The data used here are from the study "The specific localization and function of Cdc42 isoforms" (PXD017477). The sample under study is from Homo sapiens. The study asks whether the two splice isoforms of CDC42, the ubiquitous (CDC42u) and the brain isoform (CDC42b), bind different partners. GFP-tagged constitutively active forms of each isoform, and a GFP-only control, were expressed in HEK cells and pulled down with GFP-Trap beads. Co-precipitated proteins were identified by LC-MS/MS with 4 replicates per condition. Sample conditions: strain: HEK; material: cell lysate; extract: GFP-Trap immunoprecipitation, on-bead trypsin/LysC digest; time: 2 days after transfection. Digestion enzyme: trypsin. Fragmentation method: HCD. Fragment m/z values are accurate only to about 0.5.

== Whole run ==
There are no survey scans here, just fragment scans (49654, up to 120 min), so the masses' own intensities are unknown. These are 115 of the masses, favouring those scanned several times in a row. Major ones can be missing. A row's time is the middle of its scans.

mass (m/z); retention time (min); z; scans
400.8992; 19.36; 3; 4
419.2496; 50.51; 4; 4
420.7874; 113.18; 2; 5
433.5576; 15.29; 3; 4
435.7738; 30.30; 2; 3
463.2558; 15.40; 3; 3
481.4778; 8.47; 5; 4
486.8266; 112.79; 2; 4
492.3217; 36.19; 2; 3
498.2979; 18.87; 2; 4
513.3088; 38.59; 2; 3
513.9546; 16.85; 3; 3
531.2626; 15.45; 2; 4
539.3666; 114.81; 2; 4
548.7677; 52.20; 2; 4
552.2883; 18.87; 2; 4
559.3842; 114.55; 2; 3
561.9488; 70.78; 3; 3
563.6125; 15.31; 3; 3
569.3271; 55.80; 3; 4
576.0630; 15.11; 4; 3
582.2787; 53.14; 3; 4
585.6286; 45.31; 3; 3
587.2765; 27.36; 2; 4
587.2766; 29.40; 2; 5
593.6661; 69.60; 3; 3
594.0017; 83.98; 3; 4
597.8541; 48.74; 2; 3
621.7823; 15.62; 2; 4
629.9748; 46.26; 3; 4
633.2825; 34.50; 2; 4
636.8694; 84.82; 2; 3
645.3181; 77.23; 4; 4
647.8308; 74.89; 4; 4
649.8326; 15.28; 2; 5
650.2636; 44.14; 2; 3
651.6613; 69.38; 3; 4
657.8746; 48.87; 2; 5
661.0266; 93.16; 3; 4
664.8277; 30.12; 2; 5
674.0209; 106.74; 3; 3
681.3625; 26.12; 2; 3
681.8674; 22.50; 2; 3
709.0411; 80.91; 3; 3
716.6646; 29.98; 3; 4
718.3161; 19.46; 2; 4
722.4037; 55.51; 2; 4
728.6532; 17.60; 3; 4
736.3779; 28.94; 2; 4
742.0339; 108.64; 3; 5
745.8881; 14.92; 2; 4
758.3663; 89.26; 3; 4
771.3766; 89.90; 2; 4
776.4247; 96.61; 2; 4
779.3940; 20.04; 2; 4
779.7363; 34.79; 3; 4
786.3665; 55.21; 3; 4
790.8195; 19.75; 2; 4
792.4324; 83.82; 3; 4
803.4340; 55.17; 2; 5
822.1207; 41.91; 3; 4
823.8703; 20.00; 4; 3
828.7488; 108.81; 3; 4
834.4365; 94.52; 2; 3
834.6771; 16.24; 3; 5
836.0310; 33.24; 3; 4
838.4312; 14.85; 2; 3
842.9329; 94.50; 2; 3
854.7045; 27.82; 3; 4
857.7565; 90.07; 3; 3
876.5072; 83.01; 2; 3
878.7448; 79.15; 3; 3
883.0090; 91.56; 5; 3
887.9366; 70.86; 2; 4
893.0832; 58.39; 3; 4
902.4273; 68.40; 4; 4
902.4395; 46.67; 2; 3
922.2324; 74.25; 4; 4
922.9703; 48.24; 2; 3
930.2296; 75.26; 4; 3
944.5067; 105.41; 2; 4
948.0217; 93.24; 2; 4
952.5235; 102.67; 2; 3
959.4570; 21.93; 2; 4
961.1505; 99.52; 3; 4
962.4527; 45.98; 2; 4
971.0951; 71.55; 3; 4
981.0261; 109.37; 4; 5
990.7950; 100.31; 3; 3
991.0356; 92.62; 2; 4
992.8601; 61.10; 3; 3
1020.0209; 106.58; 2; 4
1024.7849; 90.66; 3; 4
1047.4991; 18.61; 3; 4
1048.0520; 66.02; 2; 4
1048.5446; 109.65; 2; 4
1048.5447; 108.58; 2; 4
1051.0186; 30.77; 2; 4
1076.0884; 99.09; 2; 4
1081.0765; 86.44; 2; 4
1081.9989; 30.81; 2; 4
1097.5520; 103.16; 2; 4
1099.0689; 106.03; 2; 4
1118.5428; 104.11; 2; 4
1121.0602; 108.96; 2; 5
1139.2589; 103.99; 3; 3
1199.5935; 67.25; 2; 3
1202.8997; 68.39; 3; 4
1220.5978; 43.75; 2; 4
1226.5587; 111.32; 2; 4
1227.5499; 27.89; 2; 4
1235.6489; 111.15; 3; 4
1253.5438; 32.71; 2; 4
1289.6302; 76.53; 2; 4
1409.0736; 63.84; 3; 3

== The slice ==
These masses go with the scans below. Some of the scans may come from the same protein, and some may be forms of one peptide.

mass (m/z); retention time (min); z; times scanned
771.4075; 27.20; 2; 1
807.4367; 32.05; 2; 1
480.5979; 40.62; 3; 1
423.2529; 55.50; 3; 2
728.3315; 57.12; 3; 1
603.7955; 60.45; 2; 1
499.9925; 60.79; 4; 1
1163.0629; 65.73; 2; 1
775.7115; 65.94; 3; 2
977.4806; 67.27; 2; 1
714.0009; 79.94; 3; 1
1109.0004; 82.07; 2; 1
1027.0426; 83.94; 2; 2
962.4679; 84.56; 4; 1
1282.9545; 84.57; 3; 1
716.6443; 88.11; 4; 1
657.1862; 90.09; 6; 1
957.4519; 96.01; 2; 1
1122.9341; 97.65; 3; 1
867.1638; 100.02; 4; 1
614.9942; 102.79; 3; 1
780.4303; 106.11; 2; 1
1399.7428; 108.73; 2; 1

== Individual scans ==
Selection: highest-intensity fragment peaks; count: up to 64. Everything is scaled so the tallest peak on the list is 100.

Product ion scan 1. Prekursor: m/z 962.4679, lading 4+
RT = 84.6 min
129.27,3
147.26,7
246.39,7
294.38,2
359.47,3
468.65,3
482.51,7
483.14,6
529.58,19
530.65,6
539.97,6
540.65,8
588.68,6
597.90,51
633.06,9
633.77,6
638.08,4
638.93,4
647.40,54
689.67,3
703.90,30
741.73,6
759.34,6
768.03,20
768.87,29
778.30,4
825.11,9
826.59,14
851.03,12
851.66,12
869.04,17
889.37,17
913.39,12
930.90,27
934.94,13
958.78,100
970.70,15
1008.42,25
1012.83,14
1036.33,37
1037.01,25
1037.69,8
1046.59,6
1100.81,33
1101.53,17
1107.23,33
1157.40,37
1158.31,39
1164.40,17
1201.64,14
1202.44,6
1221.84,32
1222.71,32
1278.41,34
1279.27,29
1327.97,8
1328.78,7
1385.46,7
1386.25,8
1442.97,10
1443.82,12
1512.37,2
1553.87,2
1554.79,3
What each peak is: 147.26 -> y1, 246.39 -> y2, 359.47 -> y3, 741.73 -> y7, 1046.59 -> y10, 913.39 -> y16^2, 970.70 -> y17^2, 1100.81 -> y19^2, 1157.40 -> y20^2, 1221.84 -> y21^2, 1278.41 -> y22^2, 1385.46 -> y24^2, 1442.97 -> y25^2, 1107.23 -> y29^3, 826.59 -> b7, 482.51 -> b8^2, 539.97 -> b9^2, 768.03 -> b13^2, 889.37 -> b15^2, 1012.83 -> b25^3, 1201.64 -> b31^3, 1443.82 -> b24-H2O^2, 1036.33 -> y18^2 or b26^3, 1327.97 -> y23^2 or b22-H2O^2
Candidate sequences:
- EQRDPTVHDDVLELEMDELNRHECMAPLTALVK [90%]
Source protein: DNA-dependent protein kinase catalytic subunit (PRKDC, P78527)

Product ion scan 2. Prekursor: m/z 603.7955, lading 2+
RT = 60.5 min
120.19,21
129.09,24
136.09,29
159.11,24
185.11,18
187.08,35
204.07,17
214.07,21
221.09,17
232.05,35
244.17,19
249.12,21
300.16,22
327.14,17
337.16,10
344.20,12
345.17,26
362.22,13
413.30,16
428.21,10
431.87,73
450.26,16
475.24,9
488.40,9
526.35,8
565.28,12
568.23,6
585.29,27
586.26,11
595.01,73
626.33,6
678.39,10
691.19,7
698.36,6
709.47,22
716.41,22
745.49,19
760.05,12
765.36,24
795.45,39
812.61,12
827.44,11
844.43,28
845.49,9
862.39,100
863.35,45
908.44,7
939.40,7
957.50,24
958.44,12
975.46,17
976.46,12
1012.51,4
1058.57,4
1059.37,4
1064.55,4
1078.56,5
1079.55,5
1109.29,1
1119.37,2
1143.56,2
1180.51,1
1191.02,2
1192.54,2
What each peak is: 337.16 -> y3, 450.26 -> y4, 565.28 -> y5, 678.39 -> y6, 765.36 -> y7, 862.39 -> y8, 431.87 -> y8^2, 975.46 -> y9, 488.40 -> y9^2, 1078.56 -> y10, 232.05 -> b2, 345.17 -> b3, 957.50 -> b9, 129.09 -> y1-H2O, 844.43 -> y8-H2O, 214.07 -> b2-H2O, 327.14 -> b3-H2O, 939.40 -> b9-H2O, 204.07 -> a2, 595.01 -> precursor-H2O^2, 845.49 -> y8-H2O isotope, 863.35 -> y8 isotope, 976.46 -> y9 isotope
Candidate sequences:
- QCLPSLDLSCK [90%]
Source protein: DNA-dependent protein kinase catalytic subunit (PRKDC, P78527)

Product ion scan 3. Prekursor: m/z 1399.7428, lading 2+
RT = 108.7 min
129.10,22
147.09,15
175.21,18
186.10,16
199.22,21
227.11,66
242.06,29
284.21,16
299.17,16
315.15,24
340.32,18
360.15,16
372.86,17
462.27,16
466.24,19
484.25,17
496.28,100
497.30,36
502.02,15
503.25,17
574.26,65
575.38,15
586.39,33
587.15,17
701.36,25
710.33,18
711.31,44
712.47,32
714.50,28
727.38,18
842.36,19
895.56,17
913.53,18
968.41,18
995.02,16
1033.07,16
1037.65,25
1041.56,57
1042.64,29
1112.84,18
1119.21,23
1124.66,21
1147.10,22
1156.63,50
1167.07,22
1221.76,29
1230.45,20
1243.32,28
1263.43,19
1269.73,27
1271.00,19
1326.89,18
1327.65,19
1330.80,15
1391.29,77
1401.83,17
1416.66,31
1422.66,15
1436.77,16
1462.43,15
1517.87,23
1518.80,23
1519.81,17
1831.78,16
What each peak is: 147.09 -> y1, 574.26 -> y5, 711.31 -> y6, 842.36 -> y7, 913.53 -> y8, 1041.56 -> y9, 1156.63 -> y10, 1269.73 -> y11, 1416.66 -> y12, 1517.87 -> y13, 1037.65 -> y18^2, 227.11 -> b2, 340.32 -> b3, 968.41 -> b9, 1326.89 -> b24^2, 129.10 -> y1-H2O, 199.22 -> a2, 575.38 -> y5 isotope, 1042.64 -> y9 isotope, 1518.80 -> y13 isotope
Candidate sequences:
- LLLQGEADQSLLTFIDKAMHGELQK [99%]
Source protein: DNA-dependent protein kinase catalytic subunit (PRKDC, P78527)

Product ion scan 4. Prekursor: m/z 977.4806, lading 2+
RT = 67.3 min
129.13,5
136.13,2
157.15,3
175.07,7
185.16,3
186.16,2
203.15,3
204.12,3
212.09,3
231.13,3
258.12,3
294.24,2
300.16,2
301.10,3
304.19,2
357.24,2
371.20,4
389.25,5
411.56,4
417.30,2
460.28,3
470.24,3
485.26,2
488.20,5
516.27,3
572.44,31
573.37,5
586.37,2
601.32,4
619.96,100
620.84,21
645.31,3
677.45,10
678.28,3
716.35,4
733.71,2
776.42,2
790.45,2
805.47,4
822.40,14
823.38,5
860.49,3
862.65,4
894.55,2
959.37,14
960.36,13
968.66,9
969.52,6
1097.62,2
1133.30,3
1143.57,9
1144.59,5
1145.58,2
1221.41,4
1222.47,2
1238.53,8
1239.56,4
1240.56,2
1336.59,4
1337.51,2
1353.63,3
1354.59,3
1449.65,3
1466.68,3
What each peak is: 175.07 -> y1, 304.19 -> y2, 822.40 -> y6, 1238.53 -> y10, 619.96 -> y10^2, 1353.63 -> y11, 677.45 -> y11^2, 231.13 -> b2, 389.25 -> b4, 488.20 -> b5, 601.32 -> b6, 716.35 -> b7, 157.15 -> y1-H2O, 805.47 -> y6-NH3, 1336.59 -> y11-NH3, 1449.65 -> y12-NH3, 300.16 -> b3-H2O, 371.20 -> b4-H2O, 470.24 -> b5-H2O, 203.15 -> a2, 968.66 -> precursor-H2O^2, 823.38 -> y6 isotope, 1239.56 -> y10 isotope, 1337.51 -> y11-NH3 isotope, 1354.59 -> y11 isotope
Candidate sequences:
- MVSAVLN[+0.9840]GMLDQSFRER [99%]
Source protein: DNA-dependent protein kinase catalytic subunit (PRKDC, P78527)

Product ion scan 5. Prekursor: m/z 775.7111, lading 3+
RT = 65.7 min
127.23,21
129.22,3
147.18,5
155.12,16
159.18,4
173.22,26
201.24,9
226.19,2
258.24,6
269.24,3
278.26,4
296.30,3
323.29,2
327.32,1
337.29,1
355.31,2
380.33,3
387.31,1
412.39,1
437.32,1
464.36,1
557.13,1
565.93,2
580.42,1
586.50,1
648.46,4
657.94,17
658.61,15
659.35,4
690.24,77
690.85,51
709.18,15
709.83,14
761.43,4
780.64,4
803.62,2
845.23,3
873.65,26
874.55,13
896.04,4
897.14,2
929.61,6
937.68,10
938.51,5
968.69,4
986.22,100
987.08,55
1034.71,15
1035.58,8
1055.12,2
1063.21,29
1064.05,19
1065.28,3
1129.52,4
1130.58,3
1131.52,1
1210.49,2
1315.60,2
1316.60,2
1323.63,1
What each peak is: 147.18 -> y1, 278.26 -> y2, 648.46 -> y5, 761.43 -> y6, 1129.52 -> y9, 658.61 -> y11^2, 780.64 -> y13^2, 845.23 -> y14^2, 873.65 -> y15^2, 937.68 -> y16^2, 986.22 -> y17^2, 657.94 -> y17^3, 1034.71 -> y18^2, 690.24 -> y18^3, 1063.21 -> y19^2, 709.18 -> y19^3, 201.24 -> b2, 258.24 -> b3, 355.31 -> b4, 580.42 -> b6, 129.22 -> y1-H2O, 173.22 -> a2, 159.18 -> immonium W, 1130.58 -> y9 isotope
Candidate sequences:
- SLGPPQGEEDSVPRDLPSWMK [99%]
Source protein: DNA-dependent protein kinase catalytic subunit (PRKDC, P78527)

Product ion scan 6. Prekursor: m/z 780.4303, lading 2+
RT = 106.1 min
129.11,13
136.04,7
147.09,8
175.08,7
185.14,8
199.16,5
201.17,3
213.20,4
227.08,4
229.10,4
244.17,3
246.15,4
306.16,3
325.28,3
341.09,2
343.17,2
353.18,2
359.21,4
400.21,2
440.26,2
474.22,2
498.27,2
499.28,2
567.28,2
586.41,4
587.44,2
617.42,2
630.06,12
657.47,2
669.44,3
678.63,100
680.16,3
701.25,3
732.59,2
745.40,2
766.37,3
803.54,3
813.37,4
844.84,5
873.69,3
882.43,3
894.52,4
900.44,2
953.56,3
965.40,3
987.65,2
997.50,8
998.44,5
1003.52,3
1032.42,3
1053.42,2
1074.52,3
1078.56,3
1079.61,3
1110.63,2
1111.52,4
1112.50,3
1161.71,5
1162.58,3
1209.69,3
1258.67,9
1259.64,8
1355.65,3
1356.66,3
What each peak is: 147.09 -> y1, 246.15 -> y2, 359.21 -> y3, 474.22 -> y4, 803.54 -> y7, 1003.52 -> y9, 1074.52 -> y10, 1161.71 -> y11, 1258.67 -> y12, 630.06 -> y12^2, 1355.65 -> y13, 678.63 -> y13^2, 129.11 -> y1-H2O, 229.10 -> y2-NH3, 1162.58 -> y11 isotope, 1259.64 -> y12 isotope, 1356.66 -> y13 isotope
Candidate sequences:
- GFPPSASLCLLDLVK [90%]
Source protein: DNA-dependent protein kinase catalytic subunit (PRKDC, P78527)

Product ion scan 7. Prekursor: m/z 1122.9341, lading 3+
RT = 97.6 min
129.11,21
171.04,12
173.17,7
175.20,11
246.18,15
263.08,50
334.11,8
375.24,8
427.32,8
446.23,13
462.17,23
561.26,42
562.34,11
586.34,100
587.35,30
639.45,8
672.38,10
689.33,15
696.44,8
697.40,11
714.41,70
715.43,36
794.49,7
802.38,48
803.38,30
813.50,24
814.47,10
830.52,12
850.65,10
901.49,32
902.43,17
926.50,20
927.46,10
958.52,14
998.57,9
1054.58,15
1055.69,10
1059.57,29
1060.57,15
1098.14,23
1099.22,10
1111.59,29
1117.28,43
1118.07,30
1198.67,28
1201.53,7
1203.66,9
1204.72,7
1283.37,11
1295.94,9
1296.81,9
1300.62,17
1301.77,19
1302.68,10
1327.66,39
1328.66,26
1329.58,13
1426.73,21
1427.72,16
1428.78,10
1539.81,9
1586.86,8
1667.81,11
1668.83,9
What each peak is: 175.20 -> y1, 246.18 -> y2, 375.24 -> y3, 446.23 -> y4, 672.38 -> y6, 830.52 -> y8, 958.52 -> y9, 1059.57 -> y10, 1300.62 -> y12, 1586.86 -> y15, 850.65 -> y16^2, 639.45 -> y18^3, 901.49 -> y25^3, 1203.66 -> b11, 1667.81 -> b15, 1098.14 -> b20^2, 998.57 -> b28^3, 813.50 -> y8-NH3, 173.17 -> a2, 1117.28 -> precursor-H2O^3, 814.47 -> y8-NH3 isotope, 1060.57 -> y10 isotope, 1204.72 -> b11 isotope, 1668.83 -> b15 isotope
Candidate sequences:
- SIGEYDVLRGIFTSEIGTKQITQSALLAEAR [99%]
Source protein: DNA-dependent protein kinase catalytic subunit (PRKDC, P78527)

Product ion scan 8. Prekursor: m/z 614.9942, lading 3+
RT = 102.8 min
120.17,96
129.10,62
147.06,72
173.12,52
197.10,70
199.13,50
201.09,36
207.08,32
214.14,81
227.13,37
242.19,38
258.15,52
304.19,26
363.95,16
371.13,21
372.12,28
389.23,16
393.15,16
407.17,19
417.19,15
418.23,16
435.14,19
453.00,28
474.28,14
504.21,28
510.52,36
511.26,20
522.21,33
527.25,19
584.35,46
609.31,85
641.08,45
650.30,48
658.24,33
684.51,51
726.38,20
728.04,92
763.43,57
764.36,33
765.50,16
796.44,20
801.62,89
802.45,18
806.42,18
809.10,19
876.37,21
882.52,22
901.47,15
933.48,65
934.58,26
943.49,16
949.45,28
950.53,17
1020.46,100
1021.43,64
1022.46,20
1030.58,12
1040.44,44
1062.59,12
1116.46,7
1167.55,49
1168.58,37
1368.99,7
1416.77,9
What each peak is: 147.06 -> y1, 393.15 -> y3, 197.10 -> y3^2, 522.21 -> y4, 650.30 -> y5, 763.43 -> y6, 876.37 -> y7, 933.48 -> y8, 1020.46 -> y9, 510.52 -> y9^2, 1167.55 -> y10, 584.35 -> y10^2, 641.08 -> y11^2, 684.51 -> y12^2, 728.04 -> y13^2, 801.62 -> y14^2, 242.19 -> b2, 389.23 -> b3, 726.38 -> b13^2, 129.10 -> y1-H2O, 504.21 -> y4-H2O, 371.13 -> b3-H2O, 372.12 -> b3-NH3, 806.42 -> b7-NH3, 949.45 -> b9-H2O, 1062.59 -> b10-H2O, 214.14 -> a2, 609.31 -> precursor-H2O^3, 120.17 -> immonium F, 764.36 -> y6 isotope, 934.58 -> y8 isotope, 950.53 -> b9-H2O isotope, 1021.43 -> y9 isotope, 1168.58 -> y10 isotope
Candidate sequences:
- QLFSSLFSGILKEMDK [99%]
Source protein: DNA-dependent protein kinase catalytic subunit (PRKDC, P78527)

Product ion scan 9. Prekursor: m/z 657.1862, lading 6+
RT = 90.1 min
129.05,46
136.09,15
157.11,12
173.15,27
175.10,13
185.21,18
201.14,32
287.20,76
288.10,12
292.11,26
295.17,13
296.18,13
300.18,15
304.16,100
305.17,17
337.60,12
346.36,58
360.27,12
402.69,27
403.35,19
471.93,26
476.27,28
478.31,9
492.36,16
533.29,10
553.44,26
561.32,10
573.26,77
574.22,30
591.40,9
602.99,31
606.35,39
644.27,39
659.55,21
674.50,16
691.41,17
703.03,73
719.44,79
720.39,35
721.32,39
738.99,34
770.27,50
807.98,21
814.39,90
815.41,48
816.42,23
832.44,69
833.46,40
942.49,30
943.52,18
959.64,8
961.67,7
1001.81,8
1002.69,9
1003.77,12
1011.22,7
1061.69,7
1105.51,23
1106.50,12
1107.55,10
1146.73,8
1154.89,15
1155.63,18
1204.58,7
What each peak is: 175.10 -> y1, 304.16 -> y2, 476.27 -> y4, 573.26 -> y5, 644.27 -> y6, 814.39 -> y8, 942.49 -> y9, 471.93 -> y9^2, 1105.51 -> y10, 553.44 -> y10^2, 1204.58 -> y11, 602.99 -> y11^2, 659.55 -> y12^2, 703.03 -> y13^2, 959.64 -> y18^2, 129.05 -> b2, 492.36 -> b5, 606.35 -> b6, 719.44 -> b7, 360.27 -> b7^2, 832.44 -> b8, 961.67 -> b18^2, 1011.22 -> b19^2, 674.50 -> b19^3, 770.27 -> b22^3, 807.98 -> b23^3, 157.11 -> y1-H2O, 691.41 -> a7, 1154.89 -> b22^2 or b33^3, 136.09 -> immonium Y, 574.22 -> y5 isotope, 720.39 -> b7 isotope, 815.41 -> y8 isotope, 833.46 -> b8 isotope, 943.52 -> y9 isotope, 1106.50 -> y10 isotope
Candidate sequences:
- AGLLHNILPSQSTDLHHSVGTELLSLVYKGIAPGDER [99%]
Source protein: DNA-dependent protein kinase catalytic subunit (PRKDC, P78527)

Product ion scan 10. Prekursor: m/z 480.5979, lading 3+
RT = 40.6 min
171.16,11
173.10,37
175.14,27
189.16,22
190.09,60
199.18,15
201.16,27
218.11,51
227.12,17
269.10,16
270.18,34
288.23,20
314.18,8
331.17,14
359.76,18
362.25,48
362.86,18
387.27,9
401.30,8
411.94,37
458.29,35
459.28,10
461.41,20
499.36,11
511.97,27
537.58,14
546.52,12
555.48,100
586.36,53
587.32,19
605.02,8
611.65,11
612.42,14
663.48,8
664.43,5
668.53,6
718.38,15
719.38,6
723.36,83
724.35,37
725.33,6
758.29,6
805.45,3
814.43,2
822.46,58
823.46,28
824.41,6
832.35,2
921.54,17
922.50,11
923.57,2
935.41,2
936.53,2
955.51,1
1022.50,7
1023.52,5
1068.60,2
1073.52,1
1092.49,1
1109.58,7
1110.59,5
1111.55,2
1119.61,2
What each peak is: 175.14 -> y1, 288.23 -> y2, 401.30 -> y3, 458.29 -> y4, 586.36 -> y5, 723.36 -> y6, 362.25 -> y6^2, 822.46 -> y7, 411.94 -> y7^2, 921.54 -> y8, 461.41 -> y8^2, 511.97 -> y9^2, 1109.58 -> y10, 555.48 -> y10^2, 663.48 -> y12^2, 218.11 -> b2, 331.17 -> b3, 270.18 -> y2-H2O, 805.45 -> y7-NH3, 546.52 -> y10-H2O^2, 314.18 -> b3-NH3, 190.09 -> a2, 459.28 -> y4 isotope, 587.32 -> y5 isotope, 724.35 -> y6 isotope, 823.46 -> y7 isotope, 922.50 -> y8 isotope, 1110.59 -> y10 isotope
Candidate sequences:
- NCISTVVHQGLIR [90%]
Source protein: DNA-dependent protein kinase catalytic subunit (PRKDC, P78527)

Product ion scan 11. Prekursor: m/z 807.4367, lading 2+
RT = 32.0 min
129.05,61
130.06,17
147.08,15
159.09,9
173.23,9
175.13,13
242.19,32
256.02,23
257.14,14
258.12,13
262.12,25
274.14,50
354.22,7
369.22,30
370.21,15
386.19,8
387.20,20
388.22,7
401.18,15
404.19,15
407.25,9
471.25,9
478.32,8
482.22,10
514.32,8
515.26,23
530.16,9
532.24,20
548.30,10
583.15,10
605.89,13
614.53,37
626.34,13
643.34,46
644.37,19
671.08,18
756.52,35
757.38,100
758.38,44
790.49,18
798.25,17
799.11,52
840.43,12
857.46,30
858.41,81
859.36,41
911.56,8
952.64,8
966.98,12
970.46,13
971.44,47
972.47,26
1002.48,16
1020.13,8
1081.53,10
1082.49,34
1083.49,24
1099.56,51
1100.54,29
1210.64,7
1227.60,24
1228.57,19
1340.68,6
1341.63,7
What each peak is: 147.08 -> y1, 404.19 -> y3, 532.24 -> y4, 757.38 -> y6, 858.41 -> y7, 971.44 -> y8, 1099.56 -> y9, 1227.60 -> y10, 614.53 -> y10^2, 1340.68 -> y11, 671.08 -> y11^2, 274.14 -> b2, 387.20 -> b3, 515.26 -> b4, 643.34 -> b5, 756.52 -> b6, 857.46 -> b7, 1082.49 -> b9, 129.05 -> y1-H2O, 386.19 -> y3-H2O, 514.32 -> y4-H2O, 1081.53 -> y9-H2O, 256.02 -> b2-H2O, 369.22 -> b3-H2O, 626.34 -> b5-NH3, 840.43 -> b7-NH3 or y7-H2O, 798.25 -> precursor-H2O^2, 388.22 -> b3 isotope, 644.37 -> b5 isotope, 758.38 -> y6 isotope, 859.36 -> y7 isotope, 972.47 -> y8 isotope, 1083.49 -> b9 isotope, 1100.54 -> y9 isotope, 1228.57 -> y10 isotope
Candidate sequences:
- WSIKQITPQQQEK [99%]
Source protein: DNA-dependent protein kinase catalytic subunit (PRKDC, P78527)

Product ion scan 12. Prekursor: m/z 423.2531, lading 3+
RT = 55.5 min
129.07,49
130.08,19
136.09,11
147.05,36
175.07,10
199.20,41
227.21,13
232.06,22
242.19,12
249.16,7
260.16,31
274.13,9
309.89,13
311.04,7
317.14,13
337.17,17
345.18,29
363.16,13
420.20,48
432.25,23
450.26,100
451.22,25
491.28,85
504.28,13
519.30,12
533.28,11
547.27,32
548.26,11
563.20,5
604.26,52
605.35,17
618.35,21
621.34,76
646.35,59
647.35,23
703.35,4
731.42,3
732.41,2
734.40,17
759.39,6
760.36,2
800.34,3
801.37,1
What each peak is: 147.05 -> y1, 260.16 -> y2, 363.16 -> y3, 420.20 -> y4, 491.28 -> y5, 604.26 -> y6, 703.35 -> y7, 800.34 -> y8, 227.21 -> b2, 129.07 -> y1-H2O, 242.19 -> y2-H2O, 345.18 -> y3-H2O, 337.17 -> b3-H2O, 450.26 -> b4-H2O, 547.27 -> b5-H2O, 646.35 -> b6-H2O, 759.39 -> b7-H2O, 199.20 -> a2, 605.35 -> y6 isotope, 647.35 -> b6-H2O isotope, 760.36 -> b7-H2O isotope, 801.37 -> y8 isotope
Candidate sequences:
- EPKLPVLAGCLK [90%]
Source protein: DNA-dependent protein kinase catalytic subunit (PRKDC, P78527)

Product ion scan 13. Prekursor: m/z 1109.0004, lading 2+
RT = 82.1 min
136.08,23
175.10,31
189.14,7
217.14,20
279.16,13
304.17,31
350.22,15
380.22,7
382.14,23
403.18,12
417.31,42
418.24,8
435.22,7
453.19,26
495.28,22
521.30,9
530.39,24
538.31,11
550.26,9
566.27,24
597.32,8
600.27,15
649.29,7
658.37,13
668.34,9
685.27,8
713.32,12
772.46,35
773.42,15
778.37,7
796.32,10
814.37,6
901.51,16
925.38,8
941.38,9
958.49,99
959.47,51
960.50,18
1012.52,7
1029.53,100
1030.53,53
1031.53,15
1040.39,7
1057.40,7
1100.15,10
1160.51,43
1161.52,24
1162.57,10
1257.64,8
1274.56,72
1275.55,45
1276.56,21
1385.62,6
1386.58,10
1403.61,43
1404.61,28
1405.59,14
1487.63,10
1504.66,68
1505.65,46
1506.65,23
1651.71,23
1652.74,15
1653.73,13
What each peak is: 175.10 -> y1, 304.17 -> y2, 417.31 -> y3, 530.39 -> y4, 658.37 -> y5, 772.46 -> y6, 901.51 -> y7, 958.49 -> y8, 1029.53 -> y9, 1160.51 -> y10, 1274.56 -> y11, 1403.61 -> y12, 1504.66 -> y13, 1651.71 -> y14, 217.14 -> b2, 380.22 -> b3, 495.28 -> b4, 566.27 -> b5, 713.32 -> b6, 814.37 -> b7, 1057.40 -> b9, 941.38 -> y8-NH3, 1012.52 -> y9-NH3, 1257.64 -> y11-NH3, 1385.62 -> y12-H2O, 1386.58 -> y12-NH3, 1487.63 -> y13-NH3, 796.32 -> b7-H2O, 925.38 -> b8-H2O, 1040.39 -> b9-NH3, 189.14 -> a2, 538.31 -> a5, 685.27 -> a6, 1100.15 -> precursor-H2O^2, 136.08 -> immonium Y, 418.24 -> y3 isotope, 773.42 -> y6 isotope, 959.47 -> y8 isotope, 1030.53 -> y9 isotope, 1161.52 -> y10 isotope, 1275.55 -> y11 isotope, 1404.61 -> y12 isotope, 1505.65 -> y13 isotope, 1652.74 -> y14 isotope
Candidate sequences:
- LCYDAFTENMAGENQLLER [90%]
Source protein: DNA-dependent protein kinase catalytic subunit (PRKDC, P78527)

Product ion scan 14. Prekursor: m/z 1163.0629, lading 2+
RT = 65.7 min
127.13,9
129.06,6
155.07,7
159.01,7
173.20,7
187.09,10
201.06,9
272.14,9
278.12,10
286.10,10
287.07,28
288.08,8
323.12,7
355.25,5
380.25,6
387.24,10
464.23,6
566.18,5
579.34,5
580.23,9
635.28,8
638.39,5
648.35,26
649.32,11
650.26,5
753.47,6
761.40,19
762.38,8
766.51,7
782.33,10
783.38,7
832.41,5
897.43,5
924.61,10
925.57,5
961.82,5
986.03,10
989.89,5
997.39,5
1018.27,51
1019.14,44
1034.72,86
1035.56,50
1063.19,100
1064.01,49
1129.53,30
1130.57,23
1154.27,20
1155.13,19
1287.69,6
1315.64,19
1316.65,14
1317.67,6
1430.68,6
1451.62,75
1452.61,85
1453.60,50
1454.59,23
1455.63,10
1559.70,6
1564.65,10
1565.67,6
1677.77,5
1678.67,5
Same neutral mass as scan 5, at another charge and at about the same time. Shared peaks include scan 5's b6, y2, y5, y6, y9, y17^2, y18^2 and y19^2.
What each peak is: 278.12 -> y2, 464.23 -> y3, 648.35 -> y5, 761.40 -> y6, 1129.53 -> y9, 1315.64 -> y11, 1430.68 -> y12, 1559.70 -> y13, 986.03 -> y17^2, 1034.72 -> y18^2, 1063.19 -> y19^2, 201.06 -> b2, 355.25 -> b4, 580.23 -> b6, 766.51 -> b8, 1564.65 -> b15, 1677.77 -> b16, 129.06 -> y1-H2O, 173.20 -> a2, 1154.27 -> precursor-H2O^2, 159.01 -> immonium W, 649.32 -> y5 isotope, 762.38 -> y6 isotope, 1130.57 -> y9 isotope, 1316.65 -> y11 isotope, 1565.67 -> b15 isotope, 1678.67 -> b16 isotope
Candidate sequences:
- SLGPPQGEEDSVPRDLPSWMK [99%]
Source protein: DNA-dependent protein kinase catalytic subunit (PRKDC, P78527)

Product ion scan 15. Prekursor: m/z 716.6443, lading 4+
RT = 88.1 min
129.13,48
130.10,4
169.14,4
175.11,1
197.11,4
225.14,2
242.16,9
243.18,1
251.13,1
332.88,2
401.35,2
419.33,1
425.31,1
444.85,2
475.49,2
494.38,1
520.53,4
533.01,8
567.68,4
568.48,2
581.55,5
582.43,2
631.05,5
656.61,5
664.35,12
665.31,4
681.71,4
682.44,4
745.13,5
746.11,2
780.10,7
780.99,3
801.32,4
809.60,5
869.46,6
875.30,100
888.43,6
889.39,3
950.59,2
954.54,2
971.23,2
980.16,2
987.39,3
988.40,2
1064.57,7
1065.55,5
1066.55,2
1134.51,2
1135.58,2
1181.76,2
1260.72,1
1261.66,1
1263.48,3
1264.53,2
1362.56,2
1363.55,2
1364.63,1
What each peak is: 664.35 -> y6, 888.43 -> y8, 444.85 -> y8^2, 987.39 -> y9, 1362.56 -> y12, 681.71 -> y12^2, 780.10 -> y14^2, 520.53 -> y14^3, 809.60 -> y21^3, 242.16 -> b2, 225.14 -> b2-NH3, 665.31 -> y6 isotope, 889.39 -> y8 isotope, 988.40 -> y9 isotope, 1363.55 -> y12 isotope
Candidate sequences:
- LKPVELRELLNPVVEFVSHPSTTCR [90%]
Source protein: DNA-dependent protein kinase catalytic subunit (PRKDC, P78527)

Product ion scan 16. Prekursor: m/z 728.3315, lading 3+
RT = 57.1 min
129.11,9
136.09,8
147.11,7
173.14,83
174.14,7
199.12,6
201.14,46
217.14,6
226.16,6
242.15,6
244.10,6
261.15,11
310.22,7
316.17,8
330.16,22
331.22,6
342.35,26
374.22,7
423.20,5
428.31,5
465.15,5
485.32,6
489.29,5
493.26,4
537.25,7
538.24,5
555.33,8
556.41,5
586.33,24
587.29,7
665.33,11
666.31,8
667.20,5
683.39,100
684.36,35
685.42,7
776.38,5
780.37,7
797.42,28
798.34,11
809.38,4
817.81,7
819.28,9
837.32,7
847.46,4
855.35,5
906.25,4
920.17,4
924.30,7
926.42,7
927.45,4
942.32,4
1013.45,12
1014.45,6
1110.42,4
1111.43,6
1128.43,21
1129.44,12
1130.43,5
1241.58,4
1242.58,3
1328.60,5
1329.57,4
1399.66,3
What each peak is: 147.11 -> y1, 261.15 -> y2, 374.22 -> y3, 489.29 -> y4, 586.33 -> y5, 683.39 -> y6, 797.42 -> y7, 926.42 -> y8, 1013.45 -> y9, 1128.43 -> y10, 1241.58 -> y11, 1328.60 -> y12, 1399.66 -> y13, 201.14 -> b2, 330.16 -> b3, 493.26 -> b4, 855.35 -> b8, 942.32 -> b9, 129.11 -> y1-H2O, 244.10 -> y2-NH3, 780.37 -> y7-NH3, 924.30 -> b9-H2O, 173.14 -> a2, 342.35 -> y6^2 or b6^2, 136.09 -> immonium Y, 587.29 -> y5 isotope, 684.36 -> y6 isotope, 798.34 -> y7 isotope, 1014.45 -> y9 isotope, 1129.44 -> y10 isotope, 1242.58 -> y11 isotope, 1329.57 -> y12 isotope
Candidate sequences:
- SLEYCSTASIDSENPPDLNK [90%]
Source protein: DNA-dependent protein kinase catalytic subunit (PRKDC, P78527)

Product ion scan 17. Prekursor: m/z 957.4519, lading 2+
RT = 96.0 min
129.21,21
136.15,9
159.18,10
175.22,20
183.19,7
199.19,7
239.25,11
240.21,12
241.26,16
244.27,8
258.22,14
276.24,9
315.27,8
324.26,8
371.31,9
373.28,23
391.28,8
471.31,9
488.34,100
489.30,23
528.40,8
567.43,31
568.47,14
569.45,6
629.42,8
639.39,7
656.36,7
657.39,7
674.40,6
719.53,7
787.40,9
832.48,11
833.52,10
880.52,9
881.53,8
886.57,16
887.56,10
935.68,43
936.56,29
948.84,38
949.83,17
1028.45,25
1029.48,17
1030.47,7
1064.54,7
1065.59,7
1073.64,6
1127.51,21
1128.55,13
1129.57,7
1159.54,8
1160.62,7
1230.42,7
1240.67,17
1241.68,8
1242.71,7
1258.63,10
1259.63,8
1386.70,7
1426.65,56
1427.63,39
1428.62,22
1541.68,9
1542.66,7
What each peak is: 175.22 -> y1, 528.40 -> y4, 1028.45 -> y8, 1127.51 -> y9, 1426.65 -> y11, 1541.68 -> y12, 258.22 -> b2, 373.28 -> b3, 488.34 -> b4, 674.40 -> b5, 787.40 -> b6, 886.57 -> b7, 1159.54 -> b9, 1258.63 -> b10, 1386.70 -> b11, 639.39 -> y5-NH3, 240.21 -> b2-H2O, 241.26 -> b2-NH3, 471.31 -> b4-NH3 or y7^2, 1240.67 -> y10 or b10-H2O, 948.84 -> precursor-H2O^2, 136.15 -> immonium Y, 159.18 -> immonium W, 489.30 -> b4 isotope, 887.56 -> b7 isotope, 1029.48 -> y8 isotope, 1128.55 -> y9 isotope, 1160.62 -> b9 isotope, 1259.63 -> b10 isotope, 1427.63 -> y11 isotope, 1542.66 -> y12 isotope
Candidate sequences:
- TRDDWLVSWVQSYCR [90%]
Source protein: DNA-dependent protein kinase catalytic subunit (PRKDC, P78527)

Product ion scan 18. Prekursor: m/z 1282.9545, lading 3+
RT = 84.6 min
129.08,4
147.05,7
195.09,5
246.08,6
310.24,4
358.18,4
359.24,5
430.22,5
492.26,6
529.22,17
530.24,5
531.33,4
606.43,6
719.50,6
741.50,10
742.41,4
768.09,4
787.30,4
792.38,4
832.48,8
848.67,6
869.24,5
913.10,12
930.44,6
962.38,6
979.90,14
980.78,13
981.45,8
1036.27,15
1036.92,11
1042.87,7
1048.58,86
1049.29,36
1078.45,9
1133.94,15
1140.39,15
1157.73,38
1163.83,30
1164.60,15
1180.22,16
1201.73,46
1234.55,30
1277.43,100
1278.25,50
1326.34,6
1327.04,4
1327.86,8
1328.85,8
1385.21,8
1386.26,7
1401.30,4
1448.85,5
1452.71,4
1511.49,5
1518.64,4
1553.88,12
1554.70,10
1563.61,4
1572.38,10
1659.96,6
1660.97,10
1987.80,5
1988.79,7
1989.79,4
The same neutral mass as scan 1, at another charge and at about the same time. Recurring here: scan 1's b13^2, b31^3, y1, y2, y3, y7, y16^2 and y24^2.
What each peak is: 147.05 -> y1, 246.08 -> y2, 359.24 -> y3, 430.22 -> y4, 741.50 -> y7, 848.67 -> y15^2, 913.10 -> y16^2, 1385.21 -> y24^2, 1511.49 -> y26^2, 1659.96 -> y29^2, 529.22 -> b4, 1078.45 -> b9, 768.09 -> b13^2, 1401.30 -> b23^2, 1452.71 -> b24^2, 1518.64 -> b25^2, 1553.88 -> b26^2, 1163.83 -> b30^3, 1201.73 -> b31^3, 129.08 -> y1-H2O, 1133.94 -> b29-H2O^3, 1036.27 -> y18^2 or b26^3, 1234.55 -> b32^3 or y32-NH3^3, 1327.86 -> y23^2 or b22-H2O^2, 530.24 -> b4 isotope, 742.41 -> y7 isotope
Candidate sequences:
- EQRDPTVHDDVLELEMDELNRHECMAPLTALVK [90%]
Source protein: DNA-dependent protein kinase catalytic subunit (PRKDC, P78527)

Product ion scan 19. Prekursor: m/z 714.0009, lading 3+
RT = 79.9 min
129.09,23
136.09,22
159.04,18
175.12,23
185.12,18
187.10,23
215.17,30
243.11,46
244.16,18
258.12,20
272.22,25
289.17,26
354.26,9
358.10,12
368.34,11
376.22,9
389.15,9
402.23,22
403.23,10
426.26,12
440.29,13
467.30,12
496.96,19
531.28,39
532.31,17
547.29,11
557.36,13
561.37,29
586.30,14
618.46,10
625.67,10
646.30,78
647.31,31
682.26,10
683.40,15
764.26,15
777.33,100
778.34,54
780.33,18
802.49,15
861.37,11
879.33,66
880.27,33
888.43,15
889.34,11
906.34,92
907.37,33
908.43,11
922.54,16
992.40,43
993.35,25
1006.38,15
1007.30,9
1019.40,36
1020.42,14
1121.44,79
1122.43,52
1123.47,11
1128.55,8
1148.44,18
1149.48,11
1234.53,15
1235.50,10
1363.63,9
What each peak is: 175.12 -> y1, 289.17 -> y2, 402.23 -> y3, 531.28 -> y4, 646.30 -> y5, 777.33 -> y6, 389.15 -> y6^2, 906.34 -> y7, 1019.40 -> y8, 1148.44 -> y9, 780.33 -> b7, 879.33 -> b8, 440.29 -> b8^2, 992.40 -> b9, 496.96 -> b9^2, 1121.44 -> b10, 561.37 -> b10^2, 1234.53 -> b11, 1363.63 -> b12, 682.26 -> b12^2, 888.43 -> y7-H2O, 185.12 -> a2, 532.31 -> y4 isotope, 647.31 -> y5 isotope, 778.34 -> y6 isotope, 880.27 -> b8 isotope, 907.37 -> y7 isotope, 993.35 -> b9 isotope, 1020.42 -> y8 isotope, 1122.43 -> b10 isotope, 1149.48 -> y9 isotope, 1235.50 -> b11 isotope
Candidate sequences:
- DPTVHDDVLELEMDELNR [99%]
Source protein: DNA-dependent protein kinase catalytic subunit (PRKDC, P78527)

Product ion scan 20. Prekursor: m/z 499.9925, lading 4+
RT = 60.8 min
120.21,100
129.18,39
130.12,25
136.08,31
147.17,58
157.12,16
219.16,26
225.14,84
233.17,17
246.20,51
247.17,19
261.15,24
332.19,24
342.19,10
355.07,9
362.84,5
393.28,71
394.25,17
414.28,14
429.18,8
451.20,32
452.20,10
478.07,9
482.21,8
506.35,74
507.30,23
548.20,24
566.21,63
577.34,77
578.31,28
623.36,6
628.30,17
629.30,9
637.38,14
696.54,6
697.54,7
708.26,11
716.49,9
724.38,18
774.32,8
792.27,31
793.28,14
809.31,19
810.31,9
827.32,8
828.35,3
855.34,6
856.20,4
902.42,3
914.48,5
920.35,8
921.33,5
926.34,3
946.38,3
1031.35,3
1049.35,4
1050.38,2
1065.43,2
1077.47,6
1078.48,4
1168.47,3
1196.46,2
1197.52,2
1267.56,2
What each peak is: 147.17 -> y1, 246.20 -> y2, 393.28 -> y3, 506.35 -> y4, 577.34 -> y5, 724.38 -> y6, 362.84 -> y6^2, 827.32 -> y7, 414.28 -> y7^2, 914.48 -> y8, 1077.47 -> y9, 716.49 -> y12^2, 478.07 -> y12^3, 225.14 -> b2, 451.20 -> b4, 566.21 -> b5, 332.19 -> b6^2, 792.27 -> b7, 920.35 -> b8, 637.38 -> b11^2, 129.18 -> y1-H2O, 548.20 -> b5-H2O, 902.42 -> b8-H2O, 1065.43 -> b9-H2O, 628.30 -> b11-H2O^2, 774.32 -> b7-H2O or y13^2, 120.21 -> immonium F, 136.08 -> immonium Y, 394.25 -> y3 isotope, 452.20 -> b4 isotope, 507.30 -> y4 isotope, 578.31 -> y5 isotope, 793.28 -> b7 isotope, 828.35 -> y7 isotope, 921.33 -> b8 isotope, 1078.48 -> y9 isotope
Candidate sequences:
- HSPEDPEKYSCFALFVK [90%]
Source protein: DNA-dependent protein kinase catalytic subunit (PRKDC, P78527)

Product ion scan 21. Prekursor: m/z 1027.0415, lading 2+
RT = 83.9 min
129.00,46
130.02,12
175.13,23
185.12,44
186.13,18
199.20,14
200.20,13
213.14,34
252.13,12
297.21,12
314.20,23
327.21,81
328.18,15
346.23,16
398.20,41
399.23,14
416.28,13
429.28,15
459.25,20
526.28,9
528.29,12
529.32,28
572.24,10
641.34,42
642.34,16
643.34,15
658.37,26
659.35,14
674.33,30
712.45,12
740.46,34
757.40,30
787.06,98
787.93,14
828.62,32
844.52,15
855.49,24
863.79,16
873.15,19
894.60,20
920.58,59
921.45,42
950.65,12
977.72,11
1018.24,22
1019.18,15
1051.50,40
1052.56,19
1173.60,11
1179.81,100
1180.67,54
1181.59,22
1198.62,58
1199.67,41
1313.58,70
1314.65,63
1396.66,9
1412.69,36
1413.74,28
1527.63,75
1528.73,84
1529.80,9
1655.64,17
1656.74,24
What each peak is: 175.13 -> y1, 416.28 -> y3, 529.32 -> y4, 658.37 -> y5, 757.40 -> y6, 920.58 -> y7, 1051.50 -> y8, 1198.62 -> y9, 1313.58 -> y10, 1412.69 -> y11, 1527.63 -> y12, 828.62 -> y13^2, 977.72 -> y16^2, 213.14 -> b2, 327.21 -> b3, 398.20 -> b4, 526.28 -> b5, 641.34 -> b6, 740.46 -> b7, 855.49 -> b8, 185.12 -> a2, 712.45 -> a7, 1018.24 -> precursor-H2O^2, 642.34 -> b6 isotope, 659.35 -> y5 isotope, 921.45 -> y7 isotope, 1052.56 -> y8 isotope, 1199.67 -> y9 isotope, 1314.65 -> y10 isotope, 1413.74 -> y11 isotope, 1528.73 -> y12 isotope
Candidate sequences:
- VINAKDVDFMYVELIQR [99%]
Source protein: DNA-dependent protein kinase catalytic subunit (PRKDC, P78527)

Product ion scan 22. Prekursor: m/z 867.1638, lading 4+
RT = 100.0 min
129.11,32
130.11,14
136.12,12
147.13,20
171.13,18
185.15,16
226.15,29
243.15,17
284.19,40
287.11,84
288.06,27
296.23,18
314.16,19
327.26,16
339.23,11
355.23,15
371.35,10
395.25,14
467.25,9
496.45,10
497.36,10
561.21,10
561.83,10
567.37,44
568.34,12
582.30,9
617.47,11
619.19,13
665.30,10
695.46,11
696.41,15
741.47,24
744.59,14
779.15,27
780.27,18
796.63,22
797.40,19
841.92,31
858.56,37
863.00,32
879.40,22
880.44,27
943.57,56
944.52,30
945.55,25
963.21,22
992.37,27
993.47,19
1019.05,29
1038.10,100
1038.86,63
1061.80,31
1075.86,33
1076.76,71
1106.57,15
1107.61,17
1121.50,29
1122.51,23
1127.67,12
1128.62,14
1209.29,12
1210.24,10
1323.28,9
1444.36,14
Compared with scan 19, this peptide measures about 1325.65 Da heavier. Recurring here: that scan's b8, b9, b10 and b10^2.
What each peak is: 147.13 -> y1, 741.47 -> y7, 371.35 -> y7^2, 314.16 -> b3, 665.30 -> b6, 879.40 -> b8, 992.37 -> b9, 1121.50 -> b10, 561.21 -> b10^2, 129.11 -> y1-H2O, 296.23 -> b3-H2O, 395.25 -> b4-H2O, 185.15 -> a2, 1107.61 -> y19-H2O^2 or b29^3, 863.00 -> precursor-H2O^4, 993.47 -> b9 isotope, 1122.51 -> b10 isotope
Candidate sequences:
- DPTVHDDVLELEM[+15.9949]DELNRHECM[+15.9949]APLTALVK [85%]
Source protein: DNA-dependent protein kinase catalytic subunit (PRKDC, P78527)

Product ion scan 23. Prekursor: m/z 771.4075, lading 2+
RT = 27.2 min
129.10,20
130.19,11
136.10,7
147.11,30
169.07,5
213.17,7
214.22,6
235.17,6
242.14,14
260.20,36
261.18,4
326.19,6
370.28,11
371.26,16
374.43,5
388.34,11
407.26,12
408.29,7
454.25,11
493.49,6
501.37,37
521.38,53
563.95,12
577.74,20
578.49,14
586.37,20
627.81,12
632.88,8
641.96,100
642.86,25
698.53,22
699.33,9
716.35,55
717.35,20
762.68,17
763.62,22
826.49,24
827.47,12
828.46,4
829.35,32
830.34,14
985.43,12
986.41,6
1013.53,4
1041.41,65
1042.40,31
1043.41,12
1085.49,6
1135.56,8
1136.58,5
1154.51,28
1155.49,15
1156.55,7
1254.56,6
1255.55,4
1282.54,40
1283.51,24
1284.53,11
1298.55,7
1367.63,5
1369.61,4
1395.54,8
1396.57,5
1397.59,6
What each peak is: 147.11 -> y1, 260.20 -> y2, 388.34 -> y3, 501.37 -> y4, 826.49 -> y7, 1135.56 -> y10, 407.26 -> b3, 716.35 -> b6, 829.35 -> b7, 1041.41 -> b9, 521.38 -> b9^2, 1154.51 -> b10, 577.74 -> b10^2, 1282.54 -> b11, 641.96 -> b11^2, 1395.54 -> b12, 698.53 -> b12^2, 129.10 -> y1-H2O, 242.14 -> y2-H2O, 370.28 -> y3-H2O, 371.26 -> y3-NH3, 1013.53 -> a9, 1254.56 -> a11, 1367.63 -> a12, 762.68 -> precursor-H2O^2, 136.10 -> immonium Y, 717.35 -> b6 isotope, 827.47 -> y7 isotope, 830.34 -> b7 isotope, 1042.40 -> b9 isotope, 1155.49 -> b10 isotope, 1283.51 -> b11 isotope, 1396.57 -> b12 isotope
Candidate sequences:
- SYRHGDLPDIQIK [99%]
Source protein: DNA-dependent protein kinase catalytic subunit (PRKDC, P78527)

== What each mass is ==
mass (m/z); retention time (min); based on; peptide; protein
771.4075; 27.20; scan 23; SYRHGDLPDIQIK; PRKDC
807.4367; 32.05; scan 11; WSIKQITPQQQEK; PRKDC
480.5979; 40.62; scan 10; NCISTVVHQGLIR; PRKDC
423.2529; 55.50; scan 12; EPKLPVLAGCLK; PRKDC
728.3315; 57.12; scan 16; SLEYCSTASIDSENPPDLNK; PRKDC
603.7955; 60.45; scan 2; QCLPSLDLSCK; PRKDC
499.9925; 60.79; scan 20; HSPEDPEKYSCFALFVK; PRKDC
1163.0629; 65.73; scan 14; SLGPPQGEEDSVPRDLPSWMK; PRKDC
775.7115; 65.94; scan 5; SLGPPQGEEDSVPRDLPSWMK; PRKDC
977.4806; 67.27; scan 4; MVSAVLN[+0.9840]GMLDQSFRER; PRKDC
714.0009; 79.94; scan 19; DPTVHDDVLELEMDELNR; PRKDC
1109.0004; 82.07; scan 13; LCYDAFTENMAGENQLLER; PRKDC
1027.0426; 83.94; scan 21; VINAKDVDFMYVELIQR; PRKDC
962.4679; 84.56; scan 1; EQRDPTVHDDVLELEMDELNRHECMAPLTALVK; PRKDC
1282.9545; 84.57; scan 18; EQRDPTVHDDVLELEMDELNRHECMAPLTALVK; PRKDC
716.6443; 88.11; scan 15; LKPVELRELLNPVVEFVSHPSTTCR; PRKDC
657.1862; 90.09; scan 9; AGLLHNILPSQSTDLHHSVGTELLSLVYKGIAPGDER; PRKDC
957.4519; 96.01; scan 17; TRDDWLVSWVQSYCR; PRKDC
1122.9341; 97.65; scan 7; SIGEYDVLRGIFTSEIGTKQITQSALLAEAR; PRKDC
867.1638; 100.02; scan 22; DPTVHDDVLELEM[+15.9949]DELNRHECM[+15.9949]APLTALVK; PRKDC
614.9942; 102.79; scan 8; QLFSSLFSGILKEMDK; PRKDC
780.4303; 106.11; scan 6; GFPPSASLCLLDLVK; PRKDC
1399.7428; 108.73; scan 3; LLLQGEADQSLLTFIDKAMHGELQK; PRKDC

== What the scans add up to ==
- Scans 1, 2, 3, 4, 5, 6, 7, 8, 9, 10, 11, 12, 13, 14, 15, 16, 17, 18, 19, 20, 21, 22 and 23: 21 peptides of DNA-dependent protein kinase catalytic subunit (PRKDC, P78527). These scans cover residues 214-225, 375-391, 477-489, 693-709, 1039-1051, 1156-1170, 1461-1508, 1592-1608, 1918-1936, 2070-2102, 2107-2127, 2446-2470, 2774-2786, 2807-2822, 2932-2962, 3010-3029, 3051-3075 and 3268-3282 of its 4128 residues.